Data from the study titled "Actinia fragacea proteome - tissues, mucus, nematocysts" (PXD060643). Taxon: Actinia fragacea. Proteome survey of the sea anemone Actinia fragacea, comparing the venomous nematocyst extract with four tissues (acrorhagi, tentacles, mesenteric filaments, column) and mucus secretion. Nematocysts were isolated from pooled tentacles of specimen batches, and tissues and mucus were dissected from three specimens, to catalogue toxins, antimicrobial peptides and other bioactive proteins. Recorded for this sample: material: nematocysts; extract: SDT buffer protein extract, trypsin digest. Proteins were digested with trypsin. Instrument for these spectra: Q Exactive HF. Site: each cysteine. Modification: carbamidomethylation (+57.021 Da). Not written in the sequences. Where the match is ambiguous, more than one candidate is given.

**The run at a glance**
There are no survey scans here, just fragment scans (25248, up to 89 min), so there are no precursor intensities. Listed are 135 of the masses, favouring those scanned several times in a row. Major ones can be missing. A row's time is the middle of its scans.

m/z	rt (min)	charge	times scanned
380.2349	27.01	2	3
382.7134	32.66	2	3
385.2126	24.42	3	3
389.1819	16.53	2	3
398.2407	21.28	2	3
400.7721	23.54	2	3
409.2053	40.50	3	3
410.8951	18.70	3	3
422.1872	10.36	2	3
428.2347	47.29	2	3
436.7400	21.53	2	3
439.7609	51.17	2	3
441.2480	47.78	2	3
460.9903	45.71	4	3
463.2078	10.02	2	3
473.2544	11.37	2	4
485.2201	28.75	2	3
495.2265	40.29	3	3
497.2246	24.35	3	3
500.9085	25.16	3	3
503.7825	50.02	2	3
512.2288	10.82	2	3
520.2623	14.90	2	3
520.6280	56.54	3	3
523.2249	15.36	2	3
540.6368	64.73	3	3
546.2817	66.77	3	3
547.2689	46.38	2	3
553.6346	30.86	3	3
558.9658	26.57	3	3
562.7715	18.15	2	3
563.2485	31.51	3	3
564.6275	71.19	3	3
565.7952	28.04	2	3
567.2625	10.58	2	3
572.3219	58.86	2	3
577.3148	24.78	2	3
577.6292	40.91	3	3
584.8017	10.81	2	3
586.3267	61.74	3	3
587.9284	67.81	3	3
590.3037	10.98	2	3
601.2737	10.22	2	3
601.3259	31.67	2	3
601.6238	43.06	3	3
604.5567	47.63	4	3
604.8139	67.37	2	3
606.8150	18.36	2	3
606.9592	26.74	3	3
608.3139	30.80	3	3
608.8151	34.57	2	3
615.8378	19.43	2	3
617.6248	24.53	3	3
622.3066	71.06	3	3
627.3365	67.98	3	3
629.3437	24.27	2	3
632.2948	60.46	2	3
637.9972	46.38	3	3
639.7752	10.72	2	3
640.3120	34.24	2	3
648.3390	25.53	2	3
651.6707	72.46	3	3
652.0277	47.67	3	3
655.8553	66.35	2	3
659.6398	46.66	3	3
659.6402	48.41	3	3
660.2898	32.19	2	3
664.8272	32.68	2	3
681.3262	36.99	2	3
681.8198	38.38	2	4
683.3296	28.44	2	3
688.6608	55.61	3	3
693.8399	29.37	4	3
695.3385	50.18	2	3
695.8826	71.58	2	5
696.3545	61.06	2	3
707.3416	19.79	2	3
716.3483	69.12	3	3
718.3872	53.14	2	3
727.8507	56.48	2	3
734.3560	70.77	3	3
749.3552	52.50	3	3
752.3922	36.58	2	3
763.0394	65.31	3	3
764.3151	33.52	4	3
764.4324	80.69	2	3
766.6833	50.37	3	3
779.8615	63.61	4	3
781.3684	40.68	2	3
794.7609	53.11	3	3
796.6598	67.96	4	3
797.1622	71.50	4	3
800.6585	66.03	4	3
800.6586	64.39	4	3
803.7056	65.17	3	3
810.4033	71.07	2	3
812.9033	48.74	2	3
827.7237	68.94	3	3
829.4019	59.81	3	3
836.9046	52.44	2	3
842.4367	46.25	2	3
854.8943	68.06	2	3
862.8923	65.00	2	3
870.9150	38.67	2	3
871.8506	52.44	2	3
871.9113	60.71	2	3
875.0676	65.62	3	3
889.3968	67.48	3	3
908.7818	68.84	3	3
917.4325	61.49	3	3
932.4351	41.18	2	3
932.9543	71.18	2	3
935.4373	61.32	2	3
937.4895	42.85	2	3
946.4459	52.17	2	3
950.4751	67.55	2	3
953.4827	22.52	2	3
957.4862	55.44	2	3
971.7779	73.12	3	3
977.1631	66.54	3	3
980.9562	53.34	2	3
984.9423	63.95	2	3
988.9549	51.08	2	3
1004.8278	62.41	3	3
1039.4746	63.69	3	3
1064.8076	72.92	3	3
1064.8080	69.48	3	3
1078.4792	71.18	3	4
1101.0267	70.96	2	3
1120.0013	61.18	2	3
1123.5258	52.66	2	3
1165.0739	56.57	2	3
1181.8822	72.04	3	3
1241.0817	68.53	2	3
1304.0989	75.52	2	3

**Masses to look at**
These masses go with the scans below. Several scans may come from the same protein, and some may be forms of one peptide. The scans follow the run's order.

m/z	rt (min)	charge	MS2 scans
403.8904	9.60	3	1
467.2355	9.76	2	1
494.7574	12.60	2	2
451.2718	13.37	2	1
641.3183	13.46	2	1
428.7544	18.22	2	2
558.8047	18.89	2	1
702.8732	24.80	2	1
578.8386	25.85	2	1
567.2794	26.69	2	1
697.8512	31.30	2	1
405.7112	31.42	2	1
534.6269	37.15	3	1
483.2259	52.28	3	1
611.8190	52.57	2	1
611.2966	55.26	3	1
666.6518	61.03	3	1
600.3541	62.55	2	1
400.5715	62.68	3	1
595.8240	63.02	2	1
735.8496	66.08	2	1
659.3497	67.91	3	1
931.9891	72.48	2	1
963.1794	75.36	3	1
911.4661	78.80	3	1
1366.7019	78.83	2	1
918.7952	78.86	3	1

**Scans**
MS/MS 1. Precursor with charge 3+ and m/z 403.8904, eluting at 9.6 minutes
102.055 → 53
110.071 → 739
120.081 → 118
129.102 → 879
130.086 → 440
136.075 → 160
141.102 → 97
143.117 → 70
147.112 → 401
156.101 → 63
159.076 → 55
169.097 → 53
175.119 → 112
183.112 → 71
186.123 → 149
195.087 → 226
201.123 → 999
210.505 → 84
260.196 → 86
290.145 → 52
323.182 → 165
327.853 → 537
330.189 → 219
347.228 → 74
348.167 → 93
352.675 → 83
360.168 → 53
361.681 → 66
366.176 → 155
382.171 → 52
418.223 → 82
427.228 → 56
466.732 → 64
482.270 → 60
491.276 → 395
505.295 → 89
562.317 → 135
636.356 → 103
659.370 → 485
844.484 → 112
Candidate: DIHGKPGSASLK
Confidence in the match: 99%
Fragment annotation: 201.12 a2, 129.10 y1-H2O, 110.07 immonium H, 327.85 y10^3, 659.37 y7, 130.09 y1-NH3, 147.11 y1, 491.28 y10^2, 195.09 internal-HG, 330.19 y7^2, 323.18 internal-HGK, 366.18 b3, 186.12 internal-GK, 562.32 y6, 844.48 y9, 348.17 b3-H2O, 505.30 y5, 260.20 y2, 347.23 y3, 466.73 b10-H2O^2, 482.27 y10-H2O^2, 159.08 internal-SA

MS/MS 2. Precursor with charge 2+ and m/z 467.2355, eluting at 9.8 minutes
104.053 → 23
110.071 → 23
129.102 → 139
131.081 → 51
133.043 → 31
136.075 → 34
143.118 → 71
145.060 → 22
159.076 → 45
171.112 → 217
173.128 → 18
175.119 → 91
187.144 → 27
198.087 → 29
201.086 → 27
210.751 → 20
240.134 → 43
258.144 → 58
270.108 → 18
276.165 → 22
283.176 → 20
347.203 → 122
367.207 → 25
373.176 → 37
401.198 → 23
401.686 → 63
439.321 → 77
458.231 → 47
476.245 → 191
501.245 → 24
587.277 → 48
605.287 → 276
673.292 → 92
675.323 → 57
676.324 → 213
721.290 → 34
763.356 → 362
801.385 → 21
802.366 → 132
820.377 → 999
Candidate: none found

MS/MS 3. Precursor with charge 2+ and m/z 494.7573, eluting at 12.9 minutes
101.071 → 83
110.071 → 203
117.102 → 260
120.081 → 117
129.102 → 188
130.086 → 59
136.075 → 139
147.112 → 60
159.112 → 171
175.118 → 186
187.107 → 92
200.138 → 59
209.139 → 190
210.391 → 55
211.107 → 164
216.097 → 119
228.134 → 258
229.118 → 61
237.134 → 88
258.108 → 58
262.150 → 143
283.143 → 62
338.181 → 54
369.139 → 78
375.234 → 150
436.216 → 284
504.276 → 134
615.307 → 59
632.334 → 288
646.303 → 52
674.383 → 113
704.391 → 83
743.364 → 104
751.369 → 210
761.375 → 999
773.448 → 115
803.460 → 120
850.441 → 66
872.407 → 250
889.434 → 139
Candidate: VQEQEISR
Confidence in the match: 99%
Fragment annotation: 761.38 y6, 632.33 y5, 436.22 y7-H2O^2, 228.13 b2, 872.41 y7-NH3, 175.12 y1, 211.11 b2-NH3, 375.23 y3, 262.15 y2, 889.43 y7, 504.28 y4, 743.36 y6-H2O, 101.07 immonium Q, 200.14 a2, 615.31 y5-NH3, 258.11 internal-QE

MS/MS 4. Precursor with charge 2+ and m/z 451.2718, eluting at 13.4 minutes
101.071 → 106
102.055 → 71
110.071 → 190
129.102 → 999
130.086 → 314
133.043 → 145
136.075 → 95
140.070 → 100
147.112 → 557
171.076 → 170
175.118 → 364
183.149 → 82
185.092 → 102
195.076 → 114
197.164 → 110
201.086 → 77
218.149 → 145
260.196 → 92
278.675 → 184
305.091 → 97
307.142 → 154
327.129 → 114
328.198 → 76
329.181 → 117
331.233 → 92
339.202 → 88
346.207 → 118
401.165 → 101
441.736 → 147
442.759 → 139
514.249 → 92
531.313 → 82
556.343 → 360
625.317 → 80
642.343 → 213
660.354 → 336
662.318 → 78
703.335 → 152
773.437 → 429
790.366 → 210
Candidate: KEAELLAK
Confidence in the match: 80%
Fragment annotation: 129.10 y1-H2O, 147.11 y1, 773.44 y7, 130.09 y1-NH3, 218.15 y2, 442.76 precursor-NH3^2, 329.18 b3, 331.23 y3, 102.06 immonium E

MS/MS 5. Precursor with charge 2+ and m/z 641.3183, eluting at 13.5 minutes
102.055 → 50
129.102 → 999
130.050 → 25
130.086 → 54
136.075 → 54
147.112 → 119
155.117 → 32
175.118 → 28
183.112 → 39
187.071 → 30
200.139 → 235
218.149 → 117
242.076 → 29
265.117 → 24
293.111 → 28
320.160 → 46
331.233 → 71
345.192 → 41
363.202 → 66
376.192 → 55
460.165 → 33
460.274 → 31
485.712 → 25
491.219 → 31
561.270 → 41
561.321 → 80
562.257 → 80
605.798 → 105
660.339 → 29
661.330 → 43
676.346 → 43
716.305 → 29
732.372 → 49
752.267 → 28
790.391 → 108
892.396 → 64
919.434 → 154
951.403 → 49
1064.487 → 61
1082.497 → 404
Candidate: AKYENDTEIAK
Confidence in the match: 99%
Fragment annotation: 129.10 y1-H2O, 1082.50 y9, 200.14 b2, 919.43 y8, 147.11 y1, 218.15 y2, 790.39 y7, 605.80 y10^2, 561.32 y5, 331.23 y3, 363.20 b3, 1064.49 b9, 130.09 y1-NH3, 136.08 immonium Y, 102.06 immonium E, 951.40 b8, 676.35 y6, 345.19 b3-H2O, 183.11 b2-NH3, 460.17 internal-ENDT, 460.27 y4, 293.11 internal-YE, 265.12 internal-YE-CO

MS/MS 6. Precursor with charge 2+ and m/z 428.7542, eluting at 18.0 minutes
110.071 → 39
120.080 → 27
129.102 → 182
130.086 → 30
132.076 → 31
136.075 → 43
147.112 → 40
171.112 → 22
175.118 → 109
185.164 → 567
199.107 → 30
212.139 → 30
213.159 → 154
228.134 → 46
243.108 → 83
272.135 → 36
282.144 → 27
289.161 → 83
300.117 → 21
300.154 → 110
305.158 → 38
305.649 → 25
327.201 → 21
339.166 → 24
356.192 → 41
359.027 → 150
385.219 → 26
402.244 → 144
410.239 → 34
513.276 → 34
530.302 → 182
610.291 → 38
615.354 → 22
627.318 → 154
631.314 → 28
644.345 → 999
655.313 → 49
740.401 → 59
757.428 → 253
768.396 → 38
Candidate: VLQINNR
Confidence in the match: 55%
Other candidates: VLQNINR [10%]
These differ by one swap of neighbours.
Fragment annotation (best match): 644.35 y5, 185.16 a2, 757.43 y6, 213.16 b2, 627.32 y5-NH3, 175.12 y1, 289.16 y2, 740.40 y6-NH3, 228.13 internal-IN, 356.19 internal-QIN, 272.14 y2-NH3

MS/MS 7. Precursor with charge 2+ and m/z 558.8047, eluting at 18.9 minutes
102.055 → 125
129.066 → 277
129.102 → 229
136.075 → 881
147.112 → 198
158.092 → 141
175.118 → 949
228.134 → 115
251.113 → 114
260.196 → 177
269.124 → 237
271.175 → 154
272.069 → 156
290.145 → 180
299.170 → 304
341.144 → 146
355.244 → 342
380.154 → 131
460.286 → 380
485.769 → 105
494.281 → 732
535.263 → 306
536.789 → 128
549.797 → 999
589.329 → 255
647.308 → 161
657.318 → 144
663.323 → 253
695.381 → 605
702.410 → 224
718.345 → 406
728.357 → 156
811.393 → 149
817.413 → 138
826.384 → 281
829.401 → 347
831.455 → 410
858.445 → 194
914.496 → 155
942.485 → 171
Candidate: ERELEATIR
Confidence in the match: 99%
Fragment annotation: 549.80 precursor-H2O^2, 175.12 y1, 494.28 y8^2, 831.46 y7, 460.29 y4, 829.40 b7, 589.33 y5, 269.12 b2-NH3, 702.41 y6, 942.49 b8, 728.36 b6, 914.50 a8, 271.18 y2-NH3, 811.39 b7-H2O, 657.32 b5, 158.09 y1-NH3, 102.06 a1, 485.77 y8-NH3^2

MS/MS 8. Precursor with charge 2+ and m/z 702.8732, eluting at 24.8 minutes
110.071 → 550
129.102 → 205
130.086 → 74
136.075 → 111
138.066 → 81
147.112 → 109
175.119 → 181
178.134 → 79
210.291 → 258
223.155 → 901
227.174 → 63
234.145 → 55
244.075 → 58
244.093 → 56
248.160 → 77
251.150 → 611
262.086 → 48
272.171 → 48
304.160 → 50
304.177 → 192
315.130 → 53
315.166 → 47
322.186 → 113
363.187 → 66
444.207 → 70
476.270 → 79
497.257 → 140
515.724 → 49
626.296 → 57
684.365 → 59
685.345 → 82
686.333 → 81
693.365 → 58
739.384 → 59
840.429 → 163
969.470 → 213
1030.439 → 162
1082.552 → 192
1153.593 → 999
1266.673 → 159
Candidate: HIALETLEGHQR isolated at M+1
Confidence in the match: 99%
Fragment annotation: 1153.59 y10, 223.16 a2, 251.15 b2, 110.07 immonium H, 969.47 y8, 1082.55 y9, 304.18 b3-H2O, 175.12 y1, 840.43 y7, 1266.67 y11, 497.26 y4, 322.19 b3, 739.38 y6, 693.37 precursor-H2O^2, 626.30 y5

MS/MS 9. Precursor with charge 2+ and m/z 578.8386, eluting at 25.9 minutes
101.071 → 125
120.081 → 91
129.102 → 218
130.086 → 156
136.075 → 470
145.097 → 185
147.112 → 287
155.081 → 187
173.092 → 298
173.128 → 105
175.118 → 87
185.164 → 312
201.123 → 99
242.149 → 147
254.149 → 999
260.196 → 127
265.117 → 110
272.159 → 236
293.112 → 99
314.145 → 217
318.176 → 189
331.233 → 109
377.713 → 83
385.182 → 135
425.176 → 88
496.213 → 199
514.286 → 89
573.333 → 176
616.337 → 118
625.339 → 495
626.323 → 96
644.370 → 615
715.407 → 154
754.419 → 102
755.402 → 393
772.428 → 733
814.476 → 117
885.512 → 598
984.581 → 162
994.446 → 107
Candidate: ATVIQANQAIK
Confidence in the match: 99%
Fragment annotation: 254.15 b3-H2O, 772.43 y7, 644.37 y6, 885.51 y8, 755.40 y7-NH3, 173.09 b2, 147.11 y1, 272.16 b3, 129.10 y1-H2O, 314.15 internal-QAN, 155.08 b2-H2O, 145.10 a2, 573.33 y5, 984.58 y9, 130.09 y1-NH3, 242.15 internal-IQ, 385.18 internal-ANQA, 260.20 y2, 101.07 immonium Q, 331.23 y3, 173.13 internal-TV-CO, 201.12 internal-TV

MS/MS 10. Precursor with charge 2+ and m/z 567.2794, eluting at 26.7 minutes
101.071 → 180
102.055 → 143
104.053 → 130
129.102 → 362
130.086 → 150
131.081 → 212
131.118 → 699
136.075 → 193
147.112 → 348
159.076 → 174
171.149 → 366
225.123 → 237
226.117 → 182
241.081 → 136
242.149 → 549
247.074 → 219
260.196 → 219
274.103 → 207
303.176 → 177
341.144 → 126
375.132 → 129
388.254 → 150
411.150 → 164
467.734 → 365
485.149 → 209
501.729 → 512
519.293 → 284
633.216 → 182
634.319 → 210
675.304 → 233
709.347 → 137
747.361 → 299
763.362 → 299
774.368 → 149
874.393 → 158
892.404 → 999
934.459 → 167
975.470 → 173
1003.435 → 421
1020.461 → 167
Candidate: IQEEDMQIK
Confidence in the match: 99%
Fragment annotation: 892.40 y7, 242.15 b2, 501.73 y8-H2O^2, 1003.44 y8-NH3, 129.10 y1-H2O, 147.11 y1, 763.36 y6, 519.29 y4, 225.12 b2-NH3, 247.07 internal-DM, 260.20 y2, 634.32 y5, 101.07 immonium Q, 1020.46 y8, 874.39 y7-H2O, 130.09 y1-NH3, 388.25 y3, 102.06 immonium E, 104.05 immonium M, 375.13 internal-DMQ

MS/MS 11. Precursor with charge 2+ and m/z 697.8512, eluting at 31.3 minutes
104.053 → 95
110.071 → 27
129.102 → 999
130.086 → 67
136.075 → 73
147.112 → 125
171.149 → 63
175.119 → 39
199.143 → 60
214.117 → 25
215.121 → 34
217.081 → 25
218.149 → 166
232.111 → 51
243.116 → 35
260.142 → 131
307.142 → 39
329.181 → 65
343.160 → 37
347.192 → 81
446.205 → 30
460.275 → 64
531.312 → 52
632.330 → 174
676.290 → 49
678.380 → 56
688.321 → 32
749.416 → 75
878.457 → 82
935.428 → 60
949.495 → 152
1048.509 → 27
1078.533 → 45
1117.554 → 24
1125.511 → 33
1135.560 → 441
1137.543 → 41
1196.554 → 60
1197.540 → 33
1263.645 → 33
Candidate: MKGEAEAFAIEAK
Confidence in the match: 99%
Fragment annotation: 129.10 y1-H2O, 1135.56 y11, 632.33 y12^2, 218.15 y2, 949.50 y9, 260.14 b2, 147.11 y1, 104.05 immonium M, 878.46 y8, 347.19 y3, 749.42 y7, 130.09 y1-NH3, 329.18 y3-H2O, 460.28 y4, 935.43 b9, 678.38 y6, 531.31 y5, 1078.53 y10, 243.12 b2-NH3, 1263.65 y12, 446.21 b4, 1048.51 b10, 1117.55 y11-H2O

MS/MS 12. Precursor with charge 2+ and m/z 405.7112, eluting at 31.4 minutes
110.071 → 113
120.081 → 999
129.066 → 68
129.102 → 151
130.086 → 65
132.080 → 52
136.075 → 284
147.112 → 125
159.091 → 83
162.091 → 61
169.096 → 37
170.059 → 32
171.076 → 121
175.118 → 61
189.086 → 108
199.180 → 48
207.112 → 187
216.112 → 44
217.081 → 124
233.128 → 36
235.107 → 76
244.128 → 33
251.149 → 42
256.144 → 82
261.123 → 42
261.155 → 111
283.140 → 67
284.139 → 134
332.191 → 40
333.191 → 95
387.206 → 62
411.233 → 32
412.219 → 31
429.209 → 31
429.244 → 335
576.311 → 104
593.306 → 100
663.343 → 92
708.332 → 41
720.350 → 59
Candidate: FSFPANK
Confidence in the match: 99%
Fragment annotation: 120.08 immonium F, 429.24 y4, 207.11 a2, 129.10 y1-H2O, 147.11 y1, 261.16 y2, 576.31 y5, 663.34 y6, 235.11 b2, 283.14 internal-PAN, 130.09 y1-NH3, 332.19 y3, 169.10 internal-PA, 244.13 y2-NH3, 411.23 y4-H2O, 412.22 y4-NH3

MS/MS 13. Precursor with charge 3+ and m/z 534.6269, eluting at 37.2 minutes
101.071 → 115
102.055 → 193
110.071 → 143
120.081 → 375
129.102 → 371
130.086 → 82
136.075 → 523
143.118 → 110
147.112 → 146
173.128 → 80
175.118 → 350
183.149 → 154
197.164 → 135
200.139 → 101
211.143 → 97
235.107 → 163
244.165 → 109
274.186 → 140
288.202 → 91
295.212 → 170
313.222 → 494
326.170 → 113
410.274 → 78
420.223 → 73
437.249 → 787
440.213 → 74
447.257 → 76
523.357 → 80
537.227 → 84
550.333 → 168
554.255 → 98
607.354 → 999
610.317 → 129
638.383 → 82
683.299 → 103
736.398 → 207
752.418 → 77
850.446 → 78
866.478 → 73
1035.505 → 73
Candidate: KAIPLDNNEGIYVR
Confidence in the match: 99%
Fragment annotation: 607.35 y5, 437.25 y3, 136.08 immonium Y, 313.22 b3, 175.12 y1, 736.40 y6, 102.06 immonium E, 295.21 b3-H2O, 550.33 y4, 183.15 internal-IP-CO, 274.19 y2, 326.17 internal-PLD, 683.30 internal-PLDNNE, 200.14 b2, 554.26 internal-PLDNN, 211.14 internal-IP, 638.38 b6, 523.36 b5, 410.27 b4, 850.45 y7, 440.21 internal-PLDN, 1035.51 b10-NH3, 420.22 y3-NH3, 866.48 b8

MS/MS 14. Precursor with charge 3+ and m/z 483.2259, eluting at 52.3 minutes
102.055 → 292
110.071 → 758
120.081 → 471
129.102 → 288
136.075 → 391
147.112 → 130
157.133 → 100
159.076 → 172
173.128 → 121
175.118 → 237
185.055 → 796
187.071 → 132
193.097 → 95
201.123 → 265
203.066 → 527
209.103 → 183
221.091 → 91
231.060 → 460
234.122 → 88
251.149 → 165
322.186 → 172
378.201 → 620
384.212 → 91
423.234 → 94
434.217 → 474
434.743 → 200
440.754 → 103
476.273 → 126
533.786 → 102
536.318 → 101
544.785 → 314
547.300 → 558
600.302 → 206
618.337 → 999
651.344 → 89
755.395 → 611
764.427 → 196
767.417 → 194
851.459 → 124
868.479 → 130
Candidate: DDEGYLHALGMAR
Confidence in the match: 99%
Fragment annotation: 618.34 y6, 110.07 immonium H, 378.20 y7^2, 755.40 y7, 547.30 y5, 203.07 a2, 434.22 y4, 231.06 b2, 136.08 immonium Y, 544.79 y10^2, 102.06 immonium E, 175.12 y1, 600.30 y11-H2O^2, 434.74 y8^2, 209.10 internal-HA, 159.08 internal-EG-CO, 322.19 internal-LHA, 251.15 internal-LH, 187.07 internal-EG, 868.48 y8, 851.46 y8-NH3, 193.10 internal-GY-CO, 221.09 internal-GY

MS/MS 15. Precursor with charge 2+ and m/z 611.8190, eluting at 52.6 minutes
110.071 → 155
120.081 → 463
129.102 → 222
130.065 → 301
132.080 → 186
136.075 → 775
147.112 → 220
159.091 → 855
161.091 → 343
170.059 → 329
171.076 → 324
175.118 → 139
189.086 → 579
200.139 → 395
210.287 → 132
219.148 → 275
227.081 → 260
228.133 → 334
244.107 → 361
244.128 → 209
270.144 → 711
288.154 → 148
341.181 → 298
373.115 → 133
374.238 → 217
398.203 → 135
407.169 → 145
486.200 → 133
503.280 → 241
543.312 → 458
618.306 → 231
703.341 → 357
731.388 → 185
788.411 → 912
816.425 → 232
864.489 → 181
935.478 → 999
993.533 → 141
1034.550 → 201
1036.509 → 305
Candidate: TSVFGLDENLK
Confidence in the match: 99%
Fragment annotation: 935.48 y8, 788.41 y7, 270.14 b3-H2O, 189.09 b2, 120.08 immonium F, 200.14 internal-NL-CO, 161.09 a2, 228.13 internal-NL, 171.08 b2-H2O, 503.28 y4, 618.31 y5, 129.10 y1-H2O, 147.11 y1, 374.24 y3, 1034.55 y9, 731.39 y6, 288.15 b3
Likely interfering peptide: WGYICPDIAK [z=2] - 244.11 b2, 407.17 b3, 543.31 y5, 703.34 y6, 816.43 y7, 1036.51 y9

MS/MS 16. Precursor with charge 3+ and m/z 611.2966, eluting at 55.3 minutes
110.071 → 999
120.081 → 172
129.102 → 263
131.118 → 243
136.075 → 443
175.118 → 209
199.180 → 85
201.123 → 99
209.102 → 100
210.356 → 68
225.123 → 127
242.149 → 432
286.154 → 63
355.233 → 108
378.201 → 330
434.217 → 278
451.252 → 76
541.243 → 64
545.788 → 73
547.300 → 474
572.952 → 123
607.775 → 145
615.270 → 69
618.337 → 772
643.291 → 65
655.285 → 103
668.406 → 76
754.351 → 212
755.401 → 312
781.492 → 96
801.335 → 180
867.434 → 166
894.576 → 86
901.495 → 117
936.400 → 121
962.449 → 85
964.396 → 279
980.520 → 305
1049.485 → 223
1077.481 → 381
Compared with scan 14, this peptide measures about 384.21 Da heavier. Recurring here: that scan's y1, y4, y5, y6, y7 and y7^2. Moved by the same mass: that scan's b2 to 615.27 (b5 here).
Candidate: DIRDDEGYLHALGMAR
Confidence in the match: 99%
Fragment annotation: 110.07 immonium H, 618.34 y6, 547.30 y5, 136.08 immonium Y, 242.15 internal-ALG, 1077.48 b9, 378.20 y7^2, 755.40 y7, 964.40 b8, 434.22 y4, 1049.49 a9, 175.12 y1, 801.34 b7, 607.78 b10^2, 572.95 y15^3, 936.40 a8, 209.10 internal-HA, 201.12 a2, 615.27 b5, 643.29 b11^2

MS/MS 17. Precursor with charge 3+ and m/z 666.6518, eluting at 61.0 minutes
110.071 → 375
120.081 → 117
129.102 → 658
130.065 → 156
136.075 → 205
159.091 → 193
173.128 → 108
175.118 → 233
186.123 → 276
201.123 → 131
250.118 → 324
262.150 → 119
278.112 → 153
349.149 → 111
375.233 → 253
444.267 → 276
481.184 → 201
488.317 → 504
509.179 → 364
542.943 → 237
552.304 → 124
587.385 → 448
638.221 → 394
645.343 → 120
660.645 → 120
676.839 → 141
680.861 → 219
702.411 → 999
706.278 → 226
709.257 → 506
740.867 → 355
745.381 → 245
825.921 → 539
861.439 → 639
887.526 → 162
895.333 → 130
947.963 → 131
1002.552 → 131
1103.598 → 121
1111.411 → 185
Candidate: no reliable match

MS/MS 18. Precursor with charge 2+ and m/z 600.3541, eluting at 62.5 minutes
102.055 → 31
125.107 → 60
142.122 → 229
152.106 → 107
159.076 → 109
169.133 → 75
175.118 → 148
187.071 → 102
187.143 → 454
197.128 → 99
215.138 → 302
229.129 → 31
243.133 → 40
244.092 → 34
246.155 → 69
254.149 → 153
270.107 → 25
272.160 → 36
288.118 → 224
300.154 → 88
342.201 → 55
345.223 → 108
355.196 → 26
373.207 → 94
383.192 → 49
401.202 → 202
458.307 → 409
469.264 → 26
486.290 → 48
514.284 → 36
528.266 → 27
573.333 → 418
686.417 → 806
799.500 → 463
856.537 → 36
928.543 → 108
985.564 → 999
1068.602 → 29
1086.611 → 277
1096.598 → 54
Candidate: LTGEILDIVAR
Confidence in the match: 99%
Fragment annotation: 985.56 y9, 686.42 y6, 799.50 y7, 187.14 a2, 573.33 y5, 458.31 y4, 215.14 b2, 1086.61 y10, 288.12 internal-TGE, 401.20 b4, 254.15 b3-H2O, 175.12 y1, 159.08 internal-TG, 928.54 y8, 345.22 y3, 187.07 internal-GE, 197.13 b2-H2O, 373.21 a4, 300.15 internal-GEI, 246.16 y2, 342.20 internal-ILD, 383.19 b4-H2O, 486.29 a5, 243.13 internal-EI, 272.16 b3, 514.28 b5, 229.13 y2-NH3, 102.06 immonium E, 1068.60 y10-H2O, 270.11 internal-TGE-H2O

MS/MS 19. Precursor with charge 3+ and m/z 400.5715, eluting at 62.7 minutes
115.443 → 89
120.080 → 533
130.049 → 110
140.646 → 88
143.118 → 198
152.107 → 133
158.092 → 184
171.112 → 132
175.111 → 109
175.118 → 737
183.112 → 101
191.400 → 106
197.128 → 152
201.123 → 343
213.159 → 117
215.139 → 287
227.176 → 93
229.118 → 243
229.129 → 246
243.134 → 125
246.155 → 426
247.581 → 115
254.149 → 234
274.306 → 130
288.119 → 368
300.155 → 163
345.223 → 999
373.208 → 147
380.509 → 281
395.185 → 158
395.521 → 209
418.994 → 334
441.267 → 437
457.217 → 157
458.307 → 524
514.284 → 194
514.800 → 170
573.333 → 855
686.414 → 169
The same neutral mass as scan 18, in a different charge state and at about the same time. Recurring here: that scan's b2, b5, y1, y2, y3, y4, y5 and y6.
Candidate: LTGEILDIVAR
Confidence in the match: 99%
Fragment annotation: 345.22 y3, 573.33 y5, 175.12 y1, 458.31 y4, 441.27 internal-LDIV, 246.16 y2, 288.12 internal-TGE, 201.12 internal-LD-CO, 215.14 b2, 229.13 y2-NH3, 229.12 internal-LD, 254.15 b3-H2O, 143.12 internal-VA-CO, 514.28 b5, 158.09 y1-NH3, 686.41 y6, 300.16 internal-GEI, 197.13 b2-H2O, 171.11 internal-VA, 243.13 internal-EI, 213.16 internal-IV, 227.18 internal-IL

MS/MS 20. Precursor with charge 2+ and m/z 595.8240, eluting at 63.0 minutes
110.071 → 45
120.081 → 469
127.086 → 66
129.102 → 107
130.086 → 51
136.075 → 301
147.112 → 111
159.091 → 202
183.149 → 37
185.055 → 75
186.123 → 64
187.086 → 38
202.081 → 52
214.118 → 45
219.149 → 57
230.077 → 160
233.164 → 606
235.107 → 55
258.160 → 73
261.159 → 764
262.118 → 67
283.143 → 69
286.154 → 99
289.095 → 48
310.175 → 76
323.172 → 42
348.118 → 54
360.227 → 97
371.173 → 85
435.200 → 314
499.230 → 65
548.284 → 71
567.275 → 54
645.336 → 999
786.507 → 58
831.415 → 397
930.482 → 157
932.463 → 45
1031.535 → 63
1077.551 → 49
Candidate: IFVWPICQK
Confidence in the match: 99%
Fragment annotation: 645.34 y5, 261.16 b2, 233.16 a2, 120.08 immonium F, 831.42 y6, 435.20 y3, 159.09 immonium W, 930.48 y7, 147.11 y1, 129.10 y1-H2O, 286.15 internal-VW, 360.23 b3, 371.17 internal-PIC, 258.16 internal-VW-CO, 548.28 y4, 499.23 internal-PICQ, 130.09 y1-NH3, 1077.55 y8, 289.10 internal-CQ, 323.17 y5^2

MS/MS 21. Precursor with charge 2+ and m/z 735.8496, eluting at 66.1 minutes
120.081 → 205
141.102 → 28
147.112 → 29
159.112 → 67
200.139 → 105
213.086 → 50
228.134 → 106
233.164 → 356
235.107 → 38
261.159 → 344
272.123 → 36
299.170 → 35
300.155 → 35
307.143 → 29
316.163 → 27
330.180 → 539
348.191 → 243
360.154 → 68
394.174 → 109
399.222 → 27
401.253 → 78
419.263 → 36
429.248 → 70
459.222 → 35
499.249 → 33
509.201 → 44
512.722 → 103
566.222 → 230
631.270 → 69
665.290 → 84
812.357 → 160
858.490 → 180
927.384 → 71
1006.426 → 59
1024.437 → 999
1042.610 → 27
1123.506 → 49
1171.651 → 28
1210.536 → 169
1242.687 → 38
Candidate: LFSVPDFVGDSCK
Confidence in the match: 99%
Fragment annotation: 1024.44 y9, 330.18 b3-H2O, 233.16 a2, 261.16 b2, 348.19 b3, 566.22 y5, 120.08 immonium F, 1210.54 y11, 812.36 y7, 394.17 y3, 512.72 y9^2, 665.29 y6, 927.38 y8, 429.25 b4-H2O, 631.27 internal-PDFVGD, 360.15 internal-PDF, 1006.43 y9-H2O, 213.09 internal-PD, 1123.51 y10, 509.20 y4, 235.11 internal-FS, 272.12 internal-VGD, 459.22 internal-VPDF, 147.11 y1, 307.14 y2

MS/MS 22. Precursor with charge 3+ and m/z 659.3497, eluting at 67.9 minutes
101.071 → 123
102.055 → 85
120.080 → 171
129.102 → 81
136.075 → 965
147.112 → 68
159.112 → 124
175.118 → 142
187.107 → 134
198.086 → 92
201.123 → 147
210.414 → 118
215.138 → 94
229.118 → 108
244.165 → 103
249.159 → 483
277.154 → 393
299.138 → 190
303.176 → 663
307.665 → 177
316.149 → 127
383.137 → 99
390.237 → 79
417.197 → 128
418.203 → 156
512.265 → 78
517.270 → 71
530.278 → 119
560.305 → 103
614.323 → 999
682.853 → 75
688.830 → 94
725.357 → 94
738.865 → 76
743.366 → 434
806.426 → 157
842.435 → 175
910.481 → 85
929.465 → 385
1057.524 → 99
Candidate: LYITSIDIQSVEPVDQR
Confidence in the match: 99%
Fragment annotation: 614.32 y5, 136.08 immonium Y, 303.18 y2, 249.16 a2, 743.37 y6, 277.15 b2, 929.47 y8, 307.67 y5^2, 842.44 y7, 806.43 b7, 418.20 y3, 201.12 internal-SI, 175.12 y1, 187.11 internal-SV, 417.20 internal-TSID, 316.15 internal-SID, 159.11 internal-SV-CO, 101.07 immonium Q, 229.12 internal-ID, 560.31 b5-H2O, 1057.52 y9, 215.14 internal-IT, 725.36 y6-H2O, 102.06 immonium E, 390.24 b3, 517.27 y4

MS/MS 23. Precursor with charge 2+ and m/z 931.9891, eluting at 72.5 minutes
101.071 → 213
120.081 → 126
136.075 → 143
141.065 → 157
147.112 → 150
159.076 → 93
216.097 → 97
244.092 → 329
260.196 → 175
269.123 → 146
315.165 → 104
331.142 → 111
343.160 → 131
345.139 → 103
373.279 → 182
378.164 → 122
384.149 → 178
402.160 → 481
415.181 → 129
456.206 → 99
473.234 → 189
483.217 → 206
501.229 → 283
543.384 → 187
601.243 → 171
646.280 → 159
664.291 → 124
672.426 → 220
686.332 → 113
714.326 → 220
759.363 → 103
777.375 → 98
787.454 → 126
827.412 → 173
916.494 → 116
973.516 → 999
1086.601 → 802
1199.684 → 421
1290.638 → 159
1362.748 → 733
Candidate: GTQDVYILGEDEGLILK
Confidence in the match: 99%
Fragment annotation: 973.52 y9, 1086.60 y10, 1362.75 y12, 402.16 b4, 1199.68 y11, 244.09 internal-QD, 501.23 b5, 672.43 y6, 101.07 immonium Q, 483.22 b5-H2O, 473.23 a5, 543.38 y5, 373.28 y3, 384.15 b4-H2O, 260.20 y2, 646.28 b6-H2O, 141.07 b2-H2O, 147.11 y1, 269.12 b3-H2O, 136.08 immonium Y, 343.16 internal-QDV, 415.18 internal-LGED, 787.45 y7, 664.29 b6, 378.16 internal-DVY, 916.49 y8, 345.14 internal-TQD, 759.36 b7-H2O, 777.38 b7, 216.10 internal-QD-CO, 159.08 b2

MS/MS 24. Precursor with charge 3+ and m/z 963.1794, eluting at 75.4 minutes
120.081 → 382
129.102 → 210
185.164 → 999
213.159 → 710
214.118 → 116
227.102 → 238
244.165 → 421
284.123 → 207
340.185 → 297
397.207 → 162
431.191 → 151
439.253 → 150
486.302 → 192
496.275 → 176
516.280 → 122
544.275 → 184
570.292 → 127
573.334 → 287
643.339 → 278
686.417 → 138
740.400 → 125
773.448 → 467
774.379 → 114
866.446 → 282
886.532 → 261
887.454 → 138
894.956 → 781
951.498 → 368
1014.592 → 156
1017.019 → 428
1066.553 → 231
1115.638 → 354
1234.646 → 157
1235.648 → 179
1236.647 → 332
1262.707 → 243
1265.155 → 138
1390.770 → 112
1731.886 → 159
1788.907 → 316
Candidate: VIFGPELVMLGPDEQFTQLSLSGGKPK
Confidence in the match: 99%
Fragment annotation: 185.16 a2, 894.96 y17^2, 213.16 b2, 773.45 y8, 1017.02 y19^2, 244.17 y2, 120.08 immonium F, 951.50 y18^2, 1115.64 y11, 1788.91 y17, 340.19 internal-PEL, 573.33 y6, 866.45 y16^2, 643.34 b6, 886.53 y9, 1262.71 y12, 227.10 internal-PE, 1066.55 y20^2, 129.10 y1-H2O, 284.12 internal-GPE, 486.30 y5, 397.21 internal-GPEL, 1731.89 y16, 1014.59 y10, 431.19 internal-FGPE, 439.25 internal-PELV, 686.42 y7, 570.29 internal-PELVM, 1390.77 y13

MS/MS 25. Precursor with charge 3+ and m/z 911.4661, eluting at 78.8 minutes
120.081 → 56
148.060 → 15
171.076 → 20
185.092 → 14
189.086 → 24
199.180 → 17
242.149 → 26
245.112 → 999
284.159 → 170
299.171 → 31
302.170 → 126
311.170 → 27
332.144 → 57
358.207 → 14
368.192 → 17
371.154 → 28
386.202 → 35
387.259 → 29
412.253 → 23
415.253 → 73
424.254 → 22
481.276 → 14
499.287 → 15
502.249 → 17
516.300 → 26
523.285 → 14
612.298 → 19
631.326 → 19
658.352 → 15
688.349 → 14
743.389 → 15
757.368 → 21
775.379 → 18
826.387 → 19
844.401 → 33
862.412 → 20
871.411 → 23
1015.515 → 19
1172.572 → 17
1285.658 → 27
Candidate: STLITDGSSPVNLFSTAQGLIGALGSPE
Confidence in the match: 90%
Fragment annotation: 245.11 y2, 284.16 b3-H2O, 302.17 b3, 415.25 b4, 332.14 y3, 120.08 immonium F, 844.40 b9-H2O, 299.17 internal-QGL, 387.26 a4, 371.15 y4-H2O, 311.17 internal-PVN, 1285.66 b13, 242.15 internal-IGA, 516.30 b5, 189.09 b2, 412.25 internal-QGLI, 424.25 internal-PVNL, 757.37 b8-H2O, 171.08 b2-H2O, 862.41 b9, 631.33 b6, 612.30 y7-H2O, 775.38 b8, 502.25 y5, 1172.57 b12, 743.39 y8, 658.35 internal-PVNLFS, 148.06 y1, 688.35 b7, 185.09 internal-SP

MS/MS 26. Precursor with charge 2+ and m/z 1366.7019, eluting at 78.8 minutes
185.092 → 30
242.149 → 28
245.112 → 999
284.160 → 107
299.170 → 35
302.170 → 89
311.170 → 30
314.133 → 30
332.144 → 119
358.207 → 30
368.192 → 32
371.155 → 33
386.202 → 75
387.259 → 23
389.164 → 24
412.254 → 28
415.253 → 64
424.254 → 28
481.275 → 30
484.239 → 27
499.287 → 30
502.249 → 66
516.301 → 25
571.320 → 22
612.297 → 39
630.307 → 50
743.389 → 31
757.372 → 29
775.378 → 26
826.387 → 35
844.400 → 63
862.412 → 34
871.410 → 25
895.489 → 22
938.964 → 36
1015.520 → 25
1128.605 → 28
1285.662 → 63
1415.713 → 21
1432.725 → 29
The same neutral mass as scan 25, at another charge and at about the same time. Shared peaks include that scan's b5, b8, b9, b13, y2, y3, y5 and y8.
Candidate: STLITDGSSPVNLFSTAQGLIGALGSPE
Confidence in the match: 90%
Fragment annotation: 245.11 y2, 332.14 y3, 284.16 b3-H2O, 302.17 b3, 502.25 y5, 415.25 b4, 844.40 b9-H2O, 1285.66 b13, 630.31 y7, 612.30 y7-H2O, 299.17 internal-QGL, 862.41 b9, 371.16 y4-H2O, 743.39 y8, 185.09 internal-SP, 314.13 y3-H2O, 311.17 internal-PVN, 1432.73 b14, 757.37 b8-H2O, 424.25 internal-PVNL, 412.25 internal-QGLI, 242.15 internal-IGA, 484.24 y5-H2O, 775.38 b8, 516.30 b5, 389.16 y4, 387.26 a4, 571.32 internal-PVNLF, 895.49 y10-H2O

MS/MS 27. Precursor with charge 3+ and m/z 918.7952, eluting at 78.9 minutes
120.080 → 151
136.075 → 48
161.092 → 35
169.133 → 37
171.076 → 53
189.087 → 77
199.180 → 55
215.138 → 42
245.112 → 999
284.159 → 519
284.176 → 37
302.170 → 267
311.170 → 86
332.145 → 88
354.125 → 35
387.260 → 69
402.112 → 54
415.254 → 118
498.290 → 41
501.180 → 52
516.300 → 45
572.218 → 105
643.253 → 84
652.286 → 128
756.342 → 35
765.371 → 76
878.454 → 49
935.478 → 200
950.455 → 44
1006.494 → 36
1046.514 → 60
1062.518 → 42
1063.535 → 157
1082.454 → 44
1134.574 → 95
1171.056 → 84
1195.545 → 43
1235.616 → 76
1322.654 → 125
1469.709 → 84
Relative to scan 26, the neutral mass is about 21.97 Da heavier. The peaks in common include that scan's b3, b4 and b5. Shifted by that mass: that scan's y3 to 354.13, y7 to 652.29, y8 to 765.37.
Candidate: STLITDGSSPVNLFSTAQGLIGALGSPE and a sodium ion in place of a proton (+21.982 Da), position not fixed by the fragments
Confidence in the match: 90%
Fragment annotation: 284.16 b3-H2O, 302.17 b3, 935.48 y10, 1063.54 y11, 120.08 immonium F, 652.29 y7, 1322.65 y14, 415.25 b4, 1134.57 y12, 311.17 internal-PVN, 1469.71 y15, 189.09 b2, 765.37 y8, 1235.62 y13, 387.26 a4, 1046.51 y11-NH3, 171.08 b2-H2O, 878.45 y9, 516.30 b5, 215.14 internal-TL, 498.29 b5-H2O, 161.09 a2, 354.13 y3

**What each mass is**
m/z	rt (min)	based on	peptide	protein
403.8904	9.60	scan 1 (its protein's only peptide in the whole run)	DIHGKPGSASLK	Microtubule-associated protein futsch-like isoform X1 (A0A6P8HHH8) (rests on one peptide)
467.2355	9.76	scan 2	unlabelled	-
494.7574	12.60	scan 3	VQEQEISR	Flotillin-1-like (A0A6P8JF55)
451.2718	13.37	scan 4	KEAELLAK (uncertain)	-
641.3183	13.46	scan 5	AKYENDTEIAK	Flotillin-1-like (A0A6P8JF55)
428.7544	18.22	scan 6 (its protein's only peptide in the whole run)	VLQINNR (uncertain)	Phospholipid-transporting ATPase (A0A6P8HXI6), if the peptide is right (rests on one peptide)
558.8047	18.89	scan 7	ERELEATIR	Flotillin-1-like (A0A6P8JF55)
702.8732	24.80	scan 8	HIALETLEGHQR isolated at M+1	Flotillin-1-like (A0A6P8JF55)
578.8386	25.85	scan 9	ATVIQANQAIK	Major vault protein (A0A6P8HMK9)
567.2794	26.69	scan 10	IQEEDMQIK	Flotillin-1-like (A0A6P8JF55)
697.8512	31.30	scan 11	MKGEAEAFAIEAK	Flotillin-1-like (A0A6P8JF55)
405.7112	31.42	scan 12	FSFPANK	Major vault protein (A0A6P8HMK9)
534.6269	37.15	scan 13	KAIPLDNNEGIYVR	Major vault protein (A0A6P8HMK9)
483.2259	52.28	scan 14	DDEGYLHALGMAR	Flotillin-1-like (A0A6P8JF55)
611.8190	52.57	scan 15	TSVFGLDENLK	Major vault protein (A0A6P8HMK9)
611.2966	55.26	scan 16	DIRDDEGYLHALGMAR	Flotillin-1-like (A0A6P8JF55)
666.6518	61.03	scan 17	unlabelled	-
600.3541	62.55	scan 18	LTGEILDIVAR	Flotillin-1-like (A0A6P8JF55)
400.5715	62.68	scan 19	LTGEILDIVAR	Flotillin-1-like (A0A6P8JF55)
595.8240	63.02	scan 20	IFVWPICQK	Flotillin-1-like (A0A6P8JF55)
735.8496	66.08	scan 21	LFSVPDFVGDSCK	Major vault protein (A0A6P8HMK9)
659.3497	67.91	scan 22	LYITSIDIQSVEPVDQR	Major vault protein (A0A6P8HMK9)
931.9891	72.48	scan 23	GTQDVYILGEDEGLILK	Major vault protein (A0A6P8HMK9)
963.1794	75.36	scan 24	VIFGPELVMLGPDEQFTQLSLSGGKPK	Major vault protein (A0A6P8HMK9)
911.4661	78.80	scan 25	STLITDGSSPVNLFSTAQGLIGALGSPE	Major vault protein (A0A6P8HMK9)
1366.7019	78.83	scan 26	STLITDGSSPVNLFSTAQGLIGALGSPE	Major vault protein (A0A6P8HMK9)
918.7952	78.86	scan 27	STLITDGSSPVNLFSTAQGLIGALGSPE and a sodium ion in place of a proton (+21.982 Da), position not fixed by the fragments	Major vault protein (A0A6P8HMK9)

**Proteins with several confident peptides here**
- Scans 3, 5, 7, 8, 10, 11, 14, 16, 18, 19 and 20: 10 peptides of Flotillin-1-like (LOC116308665, A0A6P8JF55, Actinia tenebrosa). These scans cover residues 31-39, 100-111, 155-170, 203-213, 251-259, 269-276, 278-286, 320-332 and 395-405 of its 428 residues.
- Scans 9, 12, 13, 15, 21, 22, 23, 24, 25, 26 and 27: 9 peptides of Major vault protein (LOC116290889, A0A6P8HMK9, Actinia tenebrosa). These scans cover residues 170-180, 324-340, 406-419, 508-534, 588-600, 628-638, 643-666 and 846-873 of its 873 residues.